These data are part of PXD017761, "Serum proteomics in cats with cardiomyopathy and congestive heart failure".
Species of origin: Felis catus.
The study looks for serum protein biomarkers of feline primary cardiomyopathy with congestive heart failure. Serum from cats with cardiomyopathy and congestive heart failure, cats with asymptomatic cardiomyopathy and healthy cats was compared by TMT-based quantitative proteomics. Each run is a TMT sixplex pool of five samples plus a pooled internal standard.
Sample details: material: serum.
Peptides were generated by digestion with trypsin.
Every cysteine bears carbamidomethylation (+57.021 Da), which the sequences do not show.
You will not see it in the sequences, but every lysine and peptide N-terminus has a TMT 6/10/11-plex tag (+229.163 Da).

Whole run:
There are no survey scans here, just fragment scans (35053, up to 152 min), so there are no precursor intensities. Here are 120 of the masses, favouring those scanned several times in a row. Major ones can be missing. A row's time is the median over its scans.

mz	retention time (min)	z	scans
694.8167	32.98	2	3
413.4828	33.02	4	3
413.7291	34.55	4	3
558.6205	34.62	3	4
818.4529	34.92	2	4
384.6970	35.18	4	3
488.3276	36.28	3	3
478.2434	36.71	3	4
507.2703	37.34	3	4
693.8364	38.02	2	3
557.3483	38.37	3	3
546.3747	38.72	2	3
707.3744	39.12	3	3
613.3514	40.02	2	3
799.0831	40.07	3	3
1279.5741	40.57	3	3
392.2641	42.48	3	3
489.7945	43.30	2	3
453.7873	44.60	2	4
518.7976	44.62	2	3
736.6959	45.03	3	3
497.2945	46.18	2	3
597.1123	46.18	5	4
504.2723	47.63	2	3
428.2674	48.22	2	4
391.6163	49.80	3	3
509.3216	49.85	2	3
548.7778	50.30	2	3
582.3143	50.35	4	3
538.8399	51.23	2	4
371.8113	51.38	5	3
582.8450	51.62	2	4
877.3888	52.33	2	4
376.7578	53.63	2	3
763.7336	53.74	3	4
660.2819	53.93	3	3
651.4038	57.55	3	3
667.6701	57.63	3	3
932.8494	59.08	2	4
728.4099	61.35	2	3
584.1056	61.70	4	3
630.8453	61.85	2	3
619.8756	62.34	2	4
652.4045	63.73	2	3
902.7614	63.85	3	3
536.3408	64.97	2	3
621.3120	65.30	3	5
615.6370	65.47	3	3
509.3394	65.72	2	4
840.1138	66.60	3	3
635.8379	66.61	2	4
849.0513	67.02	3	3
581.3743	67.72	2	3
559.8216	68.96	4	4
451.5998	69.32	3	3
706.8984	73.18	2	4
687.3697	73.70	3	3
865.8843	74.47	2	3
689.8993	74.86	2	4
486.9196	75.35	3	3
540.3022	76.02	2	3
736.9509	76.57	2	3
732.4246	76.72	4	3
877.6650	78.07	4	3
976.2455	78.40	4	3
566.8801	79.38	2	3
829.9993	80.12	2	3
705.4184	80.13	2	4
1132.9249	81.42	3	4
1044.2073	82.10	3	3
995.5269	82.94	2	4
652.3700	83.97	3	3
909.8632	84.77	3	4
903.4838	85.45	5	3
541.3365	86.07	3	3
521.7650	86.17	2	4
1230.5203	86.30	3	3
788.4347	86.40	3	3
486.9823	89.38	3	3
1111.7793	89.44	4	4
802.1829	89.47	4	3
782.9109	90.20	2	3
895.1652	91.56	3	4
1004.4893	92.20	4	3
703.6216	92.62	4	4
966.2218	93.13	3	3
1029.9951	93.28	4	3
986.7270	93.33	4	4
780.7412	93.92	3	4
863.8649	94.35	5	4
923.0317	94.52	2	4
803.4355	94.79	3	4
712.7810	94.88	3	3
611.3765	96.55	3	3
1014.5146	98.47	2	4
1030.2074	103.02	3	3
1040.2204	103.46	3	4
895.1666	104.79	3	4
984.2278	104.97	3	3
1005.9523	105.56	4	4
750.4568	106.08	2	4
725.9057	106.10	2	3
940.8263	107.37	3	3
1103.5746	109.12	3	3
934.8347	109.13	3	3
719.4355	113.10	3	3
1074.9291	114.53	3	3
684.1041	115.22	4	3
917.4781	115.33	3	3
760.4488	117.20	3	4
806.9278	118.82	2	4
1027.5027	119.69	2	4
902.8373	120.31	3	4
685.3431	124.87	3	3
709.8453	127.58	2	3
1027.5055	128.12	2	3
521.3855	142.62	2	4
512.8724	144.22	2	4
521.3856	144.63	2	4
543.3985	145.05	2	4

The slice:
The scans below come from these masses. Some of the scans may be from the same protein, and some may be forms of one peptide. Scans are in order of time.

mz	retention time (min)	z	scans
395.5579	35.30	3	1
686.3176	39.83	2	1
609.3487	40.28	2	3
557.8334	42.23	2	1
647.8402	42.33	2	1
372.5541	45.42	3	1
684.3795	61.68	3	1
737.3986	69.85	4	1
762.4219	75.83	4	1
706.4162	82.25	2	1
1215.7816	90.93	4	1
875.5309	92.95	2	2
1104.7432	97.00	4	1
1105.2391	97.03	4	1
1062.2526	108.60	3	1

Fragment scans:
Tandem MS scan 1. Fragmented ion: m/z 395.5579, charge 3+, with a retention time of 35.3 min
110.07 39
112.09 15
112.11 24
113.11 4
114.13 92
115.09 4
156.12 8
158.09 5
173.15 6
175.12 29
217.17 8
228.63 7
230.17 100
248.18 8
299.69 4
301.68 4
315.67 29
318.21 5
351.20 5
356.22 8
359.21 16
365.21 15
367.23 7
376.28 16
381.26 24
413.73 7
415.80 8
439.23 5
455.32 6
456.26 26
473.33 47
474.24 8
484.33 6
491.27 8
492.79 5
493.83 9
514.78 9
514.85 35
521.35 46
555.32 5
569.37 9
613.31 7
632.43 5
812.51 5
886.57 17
Match: EDRVPPSR [confident]
From: Fibronectin (FN1, A0ABI7ZSN8)
Fragment assignments: y1 = 175.12; y4 = 456.26; y4++ = 228.63; y5 = 555.32; y6++ = 356.22; b1 = 359.21; b2 = 474.24; b3++ = 315.67; b4++ = 365.21; b5++ = 413.73; y1-NH3 = 158.09; y4-NH3 = 439.23; b3-NH3 = 613.31; Imm-R-NH3 = 112.09; intact tag = 230.17

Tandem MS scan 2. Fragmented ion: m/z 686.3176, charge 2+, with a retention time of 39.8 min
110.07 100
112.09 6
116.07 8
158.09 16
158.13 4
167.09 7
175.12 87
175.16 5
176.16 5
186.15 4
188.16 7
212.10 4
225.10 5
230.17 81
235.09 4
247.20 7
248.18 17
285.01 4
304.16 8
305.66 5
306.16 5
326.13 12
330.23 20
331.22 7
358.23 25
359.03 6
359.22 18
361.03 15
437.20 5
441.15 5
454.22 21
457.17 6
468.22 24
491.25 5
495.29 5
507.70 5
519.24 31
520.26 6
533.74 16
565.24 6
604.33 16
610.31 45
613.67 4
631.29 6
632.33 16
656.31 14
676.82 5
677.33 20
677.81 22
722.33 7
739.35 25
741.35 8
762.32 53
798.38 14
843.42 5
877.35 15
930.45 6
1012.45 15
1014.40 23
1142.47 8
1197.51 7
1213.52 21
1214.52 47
Match: QHDMGHMMR [confident]
From: Fibronectin (FN1, A0ABI7ZSN8)
Fragment assignments: y1 = 175.12; y2 = 306.16; y3 = 437.20; y6 = 762.32; y7 = 877.35; y8 = 1014.40; y8++ = 507.70; b1 = 358.23; b2 = 495.29; b3 = 610.31; b4 = 741.35; b5 = 798.38; b6++ = 468.22; b7++ = 533.74; b8 = 1197.51; y1-NH3 = 158.09; a1 = 330.23; prec-NH3++ = 677.81; internal MGH = 326.13; internal HDMG = 441.15; internal MGHM = 457.17; Imm-H = 110.07; Imm-R-NH3 = 112.09; intact tag = 230.17
Further peaks fit a co-eluting peptide: ECIPNSHER [z=2] - y2 = 304.16; b2 = 519.24; b3 = 632.33; y6 = 739.35; b5 = 843.42; b6 = 930.45

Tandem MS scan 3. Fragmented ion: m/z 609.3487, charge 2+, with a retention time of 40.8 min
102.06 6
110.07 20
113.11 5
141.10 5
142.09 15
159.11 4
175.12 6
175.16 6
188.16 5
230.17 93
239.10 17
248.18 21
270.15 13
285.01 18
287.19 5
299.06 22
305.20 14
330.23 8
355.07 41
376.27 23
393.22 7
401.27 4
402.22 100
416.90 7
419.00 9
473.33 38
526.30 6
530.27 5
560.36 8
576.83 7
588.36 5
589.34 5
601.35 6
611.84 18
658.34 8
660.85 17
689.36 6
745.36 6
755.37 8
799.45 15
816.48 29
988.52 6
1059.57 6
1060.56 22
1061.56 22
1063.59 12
Match: GN(deam)QQSPK [confident]
From: Fibronectin (FN1, A0ABI7ZSN8)
Fragment assignments: y1 = 376.27; y2 = 473.33; y3 = 560.36; y5 = 816.48; b1 = 287.19; b2 = 402.22; b3 = 530.27; b4 = 658.34; b5 = 745.36; y5-NH3 = 799.45; intact tag = 230.17

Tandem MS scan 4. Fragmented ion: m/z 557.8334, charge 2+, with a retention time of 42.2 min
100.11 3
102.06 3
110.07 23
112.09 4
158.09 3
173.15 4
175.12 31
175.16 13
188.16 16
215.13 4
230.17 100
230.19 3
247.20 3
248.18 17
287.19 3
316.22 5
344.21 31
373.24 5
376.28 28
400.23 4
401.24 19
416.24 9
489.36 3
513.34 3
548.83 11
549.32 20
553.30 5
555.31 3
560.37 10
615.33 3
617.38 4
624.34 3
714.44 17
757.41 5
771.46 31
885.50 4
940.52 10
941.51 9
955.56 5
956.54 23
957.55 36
Match: NGPGPSK [confident]
From: Fibronectin (FN1, A0ABI7ZSN8)
Fragment assignments: y1 = 376.28; y3 = 560.37; y4 = 617.38; y5 = 714.44; y6 = 771.46; b1 = 344.21; b2 = 401.24; b4 = 555.31; a1 = 316.22; a2 = 373.24; prec-H2O++ = 548.83; prec-NH3++ = 549.32; intact tag = 230.17

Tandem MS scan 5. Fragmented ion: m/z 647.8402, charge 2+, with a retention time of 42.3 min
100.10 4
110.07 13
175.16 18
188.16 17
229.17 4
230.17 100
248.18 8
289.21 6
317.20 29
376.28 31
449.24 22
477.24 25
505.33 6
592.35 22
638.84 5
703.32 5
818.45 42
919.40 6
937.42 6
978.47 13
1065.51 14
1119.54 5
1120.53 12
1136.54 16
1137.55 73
Match: SCPESEK [confident]
From: Serpin B10 (SERPINB10, A0ABI7X796)
Fragment assignments: y1 = 376.28; y2 = 505.33; y3 = 592.35; y5 = 818.45; y6 = 978.47; b1 = 317.20; b2 = 477.24; b4 = 703.32; b6 = 919.40; a1 = 289.21; a2 = 449.24; prec-H2O++ = 638.84; intact tag = 230.17

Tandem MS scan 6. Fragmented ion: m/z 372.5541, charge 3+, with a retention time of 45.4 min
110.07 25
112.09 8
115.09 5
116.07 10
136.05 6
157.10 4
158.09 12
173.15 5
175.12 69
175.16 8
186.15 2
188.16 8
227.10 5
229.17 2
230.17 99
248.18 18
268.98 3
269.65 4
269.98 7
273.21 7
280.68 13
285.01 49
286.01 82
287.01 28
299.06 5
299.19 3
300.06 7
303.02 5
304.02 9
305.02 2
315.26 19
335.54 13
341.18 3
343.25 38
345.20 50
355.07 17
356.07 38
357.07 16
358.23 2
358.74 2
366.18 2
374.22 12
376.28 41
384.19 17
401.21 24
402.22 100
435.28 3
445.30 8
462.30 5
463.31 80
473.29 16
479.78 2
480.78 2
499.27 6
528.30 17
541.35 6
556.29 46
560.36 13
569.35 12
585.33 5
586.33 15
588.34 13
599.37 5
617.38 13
Against scan 4, the neutral mass is about 0.99 Da heavier. The peaks in common include scan 4's y1, y3 and y4. Moved by the same mass: that scan's b1 to 345.20, b2 to 402.22, b4 to 556.29.
Match: N(deam)GPGPSK [confident]
From: Fibronectin (FN1, A0ABI7ZSN8)
Fragment assignments: y1 = 376.28; y2 = 463.31; y3 = 560.36; y3++ = 280.68; y4 = 617.38; b1 = 345.20; b2 = 402.22; b3 = 499.27; b4 = 556.29; y2-H2O = 445.30; y4-H2O = 599.37; a2 = 374.22; a4 = 528.30; intact tag = 230.17

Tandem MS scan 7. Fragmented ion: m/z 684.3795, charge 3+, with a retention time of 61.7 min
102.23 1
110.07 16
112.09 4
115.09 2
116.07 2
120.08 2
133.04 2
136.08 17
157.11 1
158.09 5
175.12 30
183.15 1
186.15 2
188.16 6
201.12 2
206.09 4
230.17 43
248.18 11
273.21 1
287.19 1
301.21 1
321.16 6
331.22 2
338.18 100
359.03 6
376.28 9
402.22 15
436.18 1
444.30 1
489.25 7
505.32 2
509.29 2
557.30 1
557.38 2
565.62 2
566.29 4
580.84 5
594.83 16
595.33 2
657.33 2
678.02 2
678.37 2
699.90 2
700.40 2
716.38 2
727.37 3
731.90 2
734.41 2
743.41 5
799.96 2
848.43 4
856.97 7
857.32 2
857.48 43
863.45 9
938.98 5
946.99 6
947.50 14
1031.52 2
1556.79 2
Match: GDSPASSKPISIDYR [confident]
From: Fibronectin (FN1, A0ABI7ZSN8)
Fragment assignments: y1 = 175.12; y2 = 338.18; y4 = 566.29; y7 = 863.45; b1 = 287.19; b2 = 402.22; b3 = 489.25; b5 = 657.33; b8++ = 594.83; b10++ = 699.90; b11++ = 743.41; b12++ = 799.96; b13++ = 857.48; y1-H2O = 157.11; y1-NH3 = 158.09; y2-NH3 = 321.16; y3-NH3 = 436.18; b11-H2O++ = 734.41; prec-H2O+++ = 678.37; internal IS = 201.12; Imm-R-NH3 = 112.09; Imm-Y = 136.08; intact tag = 230.17; b10++ M+1 = 700.40

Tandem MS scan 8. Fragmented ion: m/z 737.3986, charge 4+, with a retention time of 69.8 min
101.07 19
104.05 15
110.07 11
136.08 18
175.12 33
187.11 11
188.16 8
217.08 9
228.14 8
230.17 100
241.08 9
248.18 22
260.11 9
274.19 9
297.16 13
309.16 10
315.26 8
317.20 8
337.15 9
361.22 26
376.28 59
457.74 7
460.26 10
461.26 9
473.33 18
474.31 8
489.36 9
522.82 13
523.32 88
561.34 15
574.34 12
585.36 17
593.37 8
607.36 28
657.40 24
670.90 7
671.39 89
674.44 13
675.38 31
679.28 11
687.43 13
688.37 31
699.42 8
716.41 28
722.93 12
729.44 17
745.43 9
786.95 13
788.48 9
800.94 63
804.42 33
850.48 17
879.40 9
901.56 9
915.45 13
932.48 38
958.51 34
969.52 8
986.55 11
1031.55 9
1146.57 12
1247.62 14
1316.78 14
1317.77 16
Match: TEIDKPAQMQVTDVQENSISVR [confident]
From: Fibronectin (FN1, A0ABI7ZSN8)
Fragment assignments: y1 = 175.12; y2 = 274.19; y3 = 361.22; y4 = 474.31; y5 = 561.34; y6 = 675.38; y7 = 804.42; y8 = 932.48; y9 = 1031.55; y10 = 1146.57; y11 = 1247.62; b2 = 460.26; b4 = 688.37; b5++ = 523.32; b7++ = 607.36; b8++ = 671.39; b10++ = 800.94; b11++ = 850.48; b13++ = 958.51; y8-NH3 = 915.45; y8-H2O++ = 457.74; internal SV = 187.11; internal TD = 217.08; internal QV = 228.14; internal QM = 260.11; internal PAQ = 297.16; Imm-Q = 101.07; Imm-M = 104.05; intact tag = 230.17
Further peaks fit a co-eluting peptide: SGSLLNNAIK [z=2] - y1 = 376.28; b3 = 461.26; y2 = 489.36; b4 = 574.34; y4 = 674.44; y5 = 788.48; b8 = 986.55

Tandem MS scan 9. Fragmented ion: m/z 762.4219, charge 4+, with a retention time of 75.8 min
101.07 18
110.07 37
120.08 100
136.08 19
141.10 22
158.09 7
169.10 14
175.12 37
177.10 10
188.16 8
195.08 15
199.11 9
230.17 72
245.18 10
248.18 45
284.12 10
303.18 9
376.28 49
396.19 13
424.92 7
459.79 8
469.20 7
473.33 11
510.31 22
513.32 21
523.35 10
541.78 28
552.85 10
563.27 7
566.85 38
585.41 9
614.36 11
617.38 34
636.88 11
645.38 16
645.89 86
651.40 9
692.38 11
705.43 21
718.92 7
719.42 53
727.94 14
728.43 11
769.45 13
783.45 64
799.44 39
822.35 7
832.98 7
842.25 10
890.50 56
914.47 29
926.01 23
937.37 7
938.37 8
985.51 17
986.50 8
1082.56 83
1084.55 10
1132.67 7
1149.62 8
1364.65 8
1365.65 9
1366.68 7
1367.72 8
Match: TKTETITGFQVDAIPAN(deam)GQTPIQR at M+1 [probable]
From: Fibronectin (FN1, A0ABI7ZSN8)
Fragment assignments: y1 = 175.12; y2 = 303.18; y4 = 513.32; y5 = 614.36; y7 = 799.44; y8 = 914.47; y9 = 985.51; y10 = 1082.56; y10++ = 541.78; b4++ = 459.79; b5++ = 510.31; b6++ = 566.85; b7++ = 617.38; b8++ = 645.89; b9++ = 719.42; b10++ = 783.45; b11++ = 832.98; b12++ = 890.50; b13++ = 926.01; y1-NH3 = 158.09; b8-H2O++ = 636.88; internal PA-CO = 141.10; internal PA = 169.10; internal TP = 199.11; internal PAN(deam) = 284.12; internal PAN(deam)GQ = 469.20; Imm-Q = 101.07; Imm-F = 120.08; intact tag = 230.17

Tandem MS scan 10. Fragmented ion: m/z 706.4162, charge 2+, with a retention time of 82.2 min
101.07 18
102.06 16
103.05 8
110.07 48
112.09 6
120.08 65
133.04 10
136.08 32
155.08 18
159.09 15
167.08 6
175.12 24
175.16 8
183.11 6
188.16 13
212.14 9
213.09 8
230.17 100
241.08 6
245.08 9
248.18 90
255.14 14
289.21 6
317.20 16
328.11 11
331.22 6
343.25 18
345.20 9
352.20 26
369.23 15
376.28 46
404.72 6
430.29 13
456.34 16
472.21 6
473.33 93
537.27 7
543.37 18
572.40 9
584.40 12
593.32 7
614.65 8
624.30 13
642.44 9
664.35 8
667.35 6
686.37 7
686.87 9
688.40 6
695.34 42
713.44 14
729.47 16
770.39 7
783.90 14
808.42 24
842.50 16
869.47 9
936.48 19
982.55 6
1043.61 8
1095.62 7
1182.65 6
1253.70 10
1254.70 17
Match: SLLVSWQPPR [confident]
From: Fibronectin (FN1, A0ABI7ZSN8)
Fragment assignments: y1 = 175.12; y3 = 369.23; y6 = 770.39; y7 = 869.47; y8 = 982.55; y9 = 1095.62; b1 = 317.20; b2 = 430.29; b3 = 543.37; b4 = 642.44; b5 = 729.47; b7 = 1043.61; y2-NH3 = 255.14; y3-NH3 = 352.20; a1 = 289.21; Imm-Q = 101.07; Imm-R-NH3 = 112.09; Imm-W = 159.09; intact tag = 230.17

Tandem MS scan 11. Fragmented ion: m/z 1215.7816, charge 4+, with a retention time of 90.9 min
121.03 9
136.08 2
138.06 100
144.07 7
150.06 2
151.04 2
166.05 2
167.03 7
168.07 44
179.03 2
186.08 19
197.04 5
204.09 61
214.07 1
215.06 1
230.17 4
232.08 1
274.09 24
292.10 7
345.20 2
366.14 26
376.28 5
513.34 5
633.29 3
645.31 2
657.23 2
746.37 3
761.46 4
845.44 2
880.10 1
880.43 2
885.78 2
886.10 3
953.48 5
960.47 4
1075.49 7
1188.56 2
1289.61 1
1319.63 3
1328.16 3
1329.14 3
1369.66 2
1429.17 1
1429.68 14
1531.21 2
Match: DQCIVDDITYNVN(HexNAc4Hex5NeuAc2)DTFHK [probable]
From: Fibronectin (FN1, A0ABI7ZSN8)
Fragment assignments: y1 = 376.28; y2 = 513.34; y4 = 761.46; b1 = 345.20; b3 = 633.29; b4 = 746.37; b5 = 845.44; b6 = 960.47; b7 = 1075.49; b9 = 1289.61; HexNAc fragment oxonium = 138.06; HexNAc fragment oxonium = 144.07; HexNAc-2H2O oxonium = 168.07; HexNAc-H2O oxonium = 186.08; HexNAc oxonium = 204.09; NeuAc-H2O oxonium = 274.09; NeuAc oxonium = 292.10; HexHexNAc oxonium = 366.14; HexHexNAcNeuAc oxonium = 657.23; Y0+++ = 885.78; Y1+++ = 953.48; Y0++ = 1328.16; Y1++ = 1429.68; Imm-Y = 136.08; intact tag = 230.17

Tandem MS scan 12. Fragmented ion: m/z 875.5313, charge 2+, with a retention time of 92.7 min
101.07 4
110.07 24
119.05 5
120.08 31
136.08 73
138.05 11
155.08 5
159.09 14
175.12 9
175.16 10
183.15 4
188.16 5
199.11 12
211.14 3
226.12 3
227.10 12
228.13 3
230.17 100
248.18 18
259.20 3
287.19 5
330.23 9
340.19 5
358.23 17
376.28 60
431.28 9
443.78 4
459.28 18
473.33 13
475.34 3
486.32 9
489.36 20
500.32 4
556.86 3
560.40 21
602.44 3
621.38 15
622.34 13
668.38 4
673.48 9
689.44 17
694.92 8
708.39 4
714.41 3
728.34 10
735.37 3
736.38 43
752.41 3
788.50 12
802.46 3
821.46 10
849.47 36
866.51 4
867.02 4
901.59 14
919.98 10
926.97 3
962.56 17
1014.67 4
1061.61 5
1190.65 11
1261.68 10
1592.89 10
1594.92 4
Match: GATYNIIVEALK [confident]
From: Fibronectin (FN1, A0ABI7ZSN8)
Fragment assignments: y1 = 376.28; y2 = 489.36; y3 = 560.40; y4 = 689.44; y5 = 788.50; y6 = 901.59; y7 = 1014.67; b1 = 287.19; b2 = 358.23; b3 = 459.28; b4 = 622.34; b5 = 736.38; b6 = 849.47; b7 = 962.56; b8 = 1061.61; b9 = 1190.65; b10 = 1261.68; a1 = 259.20; a2 = 330.23; a3 = 431.28; a5 = 708.39; prec-H2O++ = 866.51; prec-NH3++ = 867.02; internal NI = 228.13; Imm-Y = 136.08; intact tag = 230.17

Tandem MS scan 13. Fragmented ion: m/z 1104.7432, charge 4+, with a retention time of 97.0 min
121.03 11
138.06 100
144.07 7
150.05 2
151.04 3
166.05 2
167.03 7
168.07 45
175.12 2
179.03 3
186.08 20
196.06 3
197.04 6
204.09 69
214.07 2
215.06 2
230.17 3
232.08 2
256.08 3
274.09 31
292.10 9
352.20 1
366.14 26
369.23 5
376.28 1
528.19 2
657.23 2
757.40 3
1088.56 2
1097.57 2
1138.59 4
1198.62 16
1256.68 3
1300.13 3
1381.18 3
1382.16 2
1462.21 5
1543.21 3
Match: FTNETDSTVIVTWTPPR carrying about 2223 Da of N-glycan of unsettled composition [probable]
From: Fibronectin (FN1, A0ABI7ZSN8)
Fragment assignments: y1 = 175.12; y3 = 369.23; y6 = 757.40; y11 = 1256.68; y3-NH3 = 352.20; HexNAc fragment oxonium = 138.06; HexNAc fragment oxonium = 144.07; HexNAc-2H2O oxonium = 168.07; HexNAc-H2O oxonium = 186.08; HexNAc oxonium = 204.09; HexHexNAc oxonium = 366.14; Hex2HexNAc oxonium = 528.19; Y1++ = 1198.62; Y2++ = 1300.13; Y3++ = 1381.18; Y4++ = 1462.21; Y5++ = 1543.21; intact tag = 230.17

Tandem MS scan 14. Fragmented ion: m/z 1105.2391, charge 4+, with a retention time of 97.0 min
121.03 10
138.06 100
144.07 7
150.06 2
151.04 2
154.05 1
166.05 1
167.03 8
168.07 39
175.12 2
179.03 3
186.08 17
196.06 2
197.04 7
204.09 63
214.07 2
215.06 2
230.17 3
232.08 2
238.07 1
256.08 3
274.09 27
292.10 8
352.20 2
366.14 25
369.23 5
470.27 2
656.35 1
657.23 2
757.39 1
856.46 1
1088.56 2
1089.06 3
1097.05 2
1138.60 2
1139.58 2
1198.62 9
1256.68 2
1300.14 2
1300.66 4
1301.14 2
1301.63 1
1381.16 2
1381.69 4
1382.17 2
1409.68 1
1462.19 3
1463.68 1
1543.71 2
Match: FTNETDSTVIVTWTPPR with an N-glycan of about 2223 Da, composition not settled, taking the precursor as the M+2 isotope peak [probable]
From: Fibronectin (FN1, A0ABI7ZSN8)
Fragment assignments: y1 = 175.12; y3 = 369.23; y4 = 470.27; y5 = 656.35; y6 = 757.39; y7 = 856.46; y11 = 1256.68; y3-NH3 = 352.20; HexNAc fragment oxonium = 138.06; HexNAc fragment oxonium = 144.07; HexNAc-2H2O oxonium = 168.07; HexNAc-H2O oxonium = 186.08; HexNAc oxonium = 204.09; HexHexNAc oxonium = 366.14; Y0++ = 1097.05; Y1++ = 1198.62; Y2++ = 1300.14; Y3++ = 1381.16; Y4++ = 1462.19; intact tag = 230.17

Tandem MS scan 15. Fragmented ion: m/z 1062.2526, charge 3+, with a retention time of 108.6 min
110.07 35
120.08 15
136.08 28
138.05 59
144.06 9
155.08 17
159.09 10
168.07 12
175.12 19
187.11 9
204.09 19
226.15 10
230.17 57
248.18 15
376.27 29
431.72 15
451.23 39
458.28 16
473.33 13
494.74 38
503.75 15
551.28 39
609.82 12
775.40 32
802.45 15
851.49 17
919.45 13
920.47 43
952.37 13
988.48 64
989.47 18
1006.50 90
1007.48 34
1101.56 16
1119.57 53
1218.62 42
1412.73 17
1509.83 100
Match: EVTSESGSIVVSGLTPGVEYIYTISVLR [probable]
From: Fibronectin (FN1, A0ABI7ZSN8)
Fragment assignments: y1 = 175.12; y7 = 851.49; y13 = 1509.83; b2 = 458.28; b5 = 775.40; b7 = 919.45; b8 = 1006.50; b9 = 1119.57; b10 = 1218.62; b8-H2O = 988.48; b9-H2O = 1101.56; internal PG = 155.08; internal VS = 187.11; Imm-Y = 136.08; intact tag = 230.17

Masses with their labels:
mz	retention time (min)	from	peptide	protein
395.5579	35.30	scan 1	EDRVPPSR	FN1
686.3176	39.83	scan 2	QHDMGHMMR	FN1
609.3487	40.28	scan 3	GN(deam)QQSPK	FN1
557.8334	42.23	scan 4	NGPGPSK	FN1
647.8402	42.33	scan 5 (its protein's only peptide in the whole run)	SCPESEK	SERPINB10 (rests on one peptide)
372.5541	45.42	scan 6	N(deam)GPGPSK	FN1
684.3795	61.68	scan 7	GDSPASSKPISIDYR	FN1
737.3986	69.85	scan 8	TEIDKPAQMQVTDVQENSISVR	FN1
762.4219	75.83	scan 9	TKTETITGFQVDAIPAN(deam)GQTPIQR at M+1	FN1
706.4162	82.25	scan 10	SLLVSWQPPR	FN1
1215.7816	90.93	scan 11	DQCIVDDITYNVN(HexNAc4Hex5NeuAc2)DTFHK	FN1
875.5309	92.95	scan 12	GATYNIIVEALK	FN1
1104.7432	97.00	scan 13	FTNETDSTVIVTWTPPR with an N-glycan of about 2223 Da, composition not settled	FN1
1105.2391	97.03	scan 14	FTNETDSTVIVTWTPPR with an N-glycan of about 2223 Da, composition not settled, taking the precursor as the M+2 isotope peak	FN1
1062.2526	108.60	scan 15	EVTSESGSIVVSGLTPGVEYIYTISVLR	FN1

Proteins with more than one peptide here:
- Scans 1, 2, 3, 4, 6, 7, 8, 9, 10, 11, 12, 13, 14 and 15: 12 peptides of Fibronectin (FN1, A0ABI7ZSN8). These scans cover residues 487-495, 516-533, 1005-1021, 1071-1077, 1130-1157, 1403-1410, 1525-1561, 1580-1586, 1836-1859, 1918-1927 and 2164-2175 of its 2384 residues.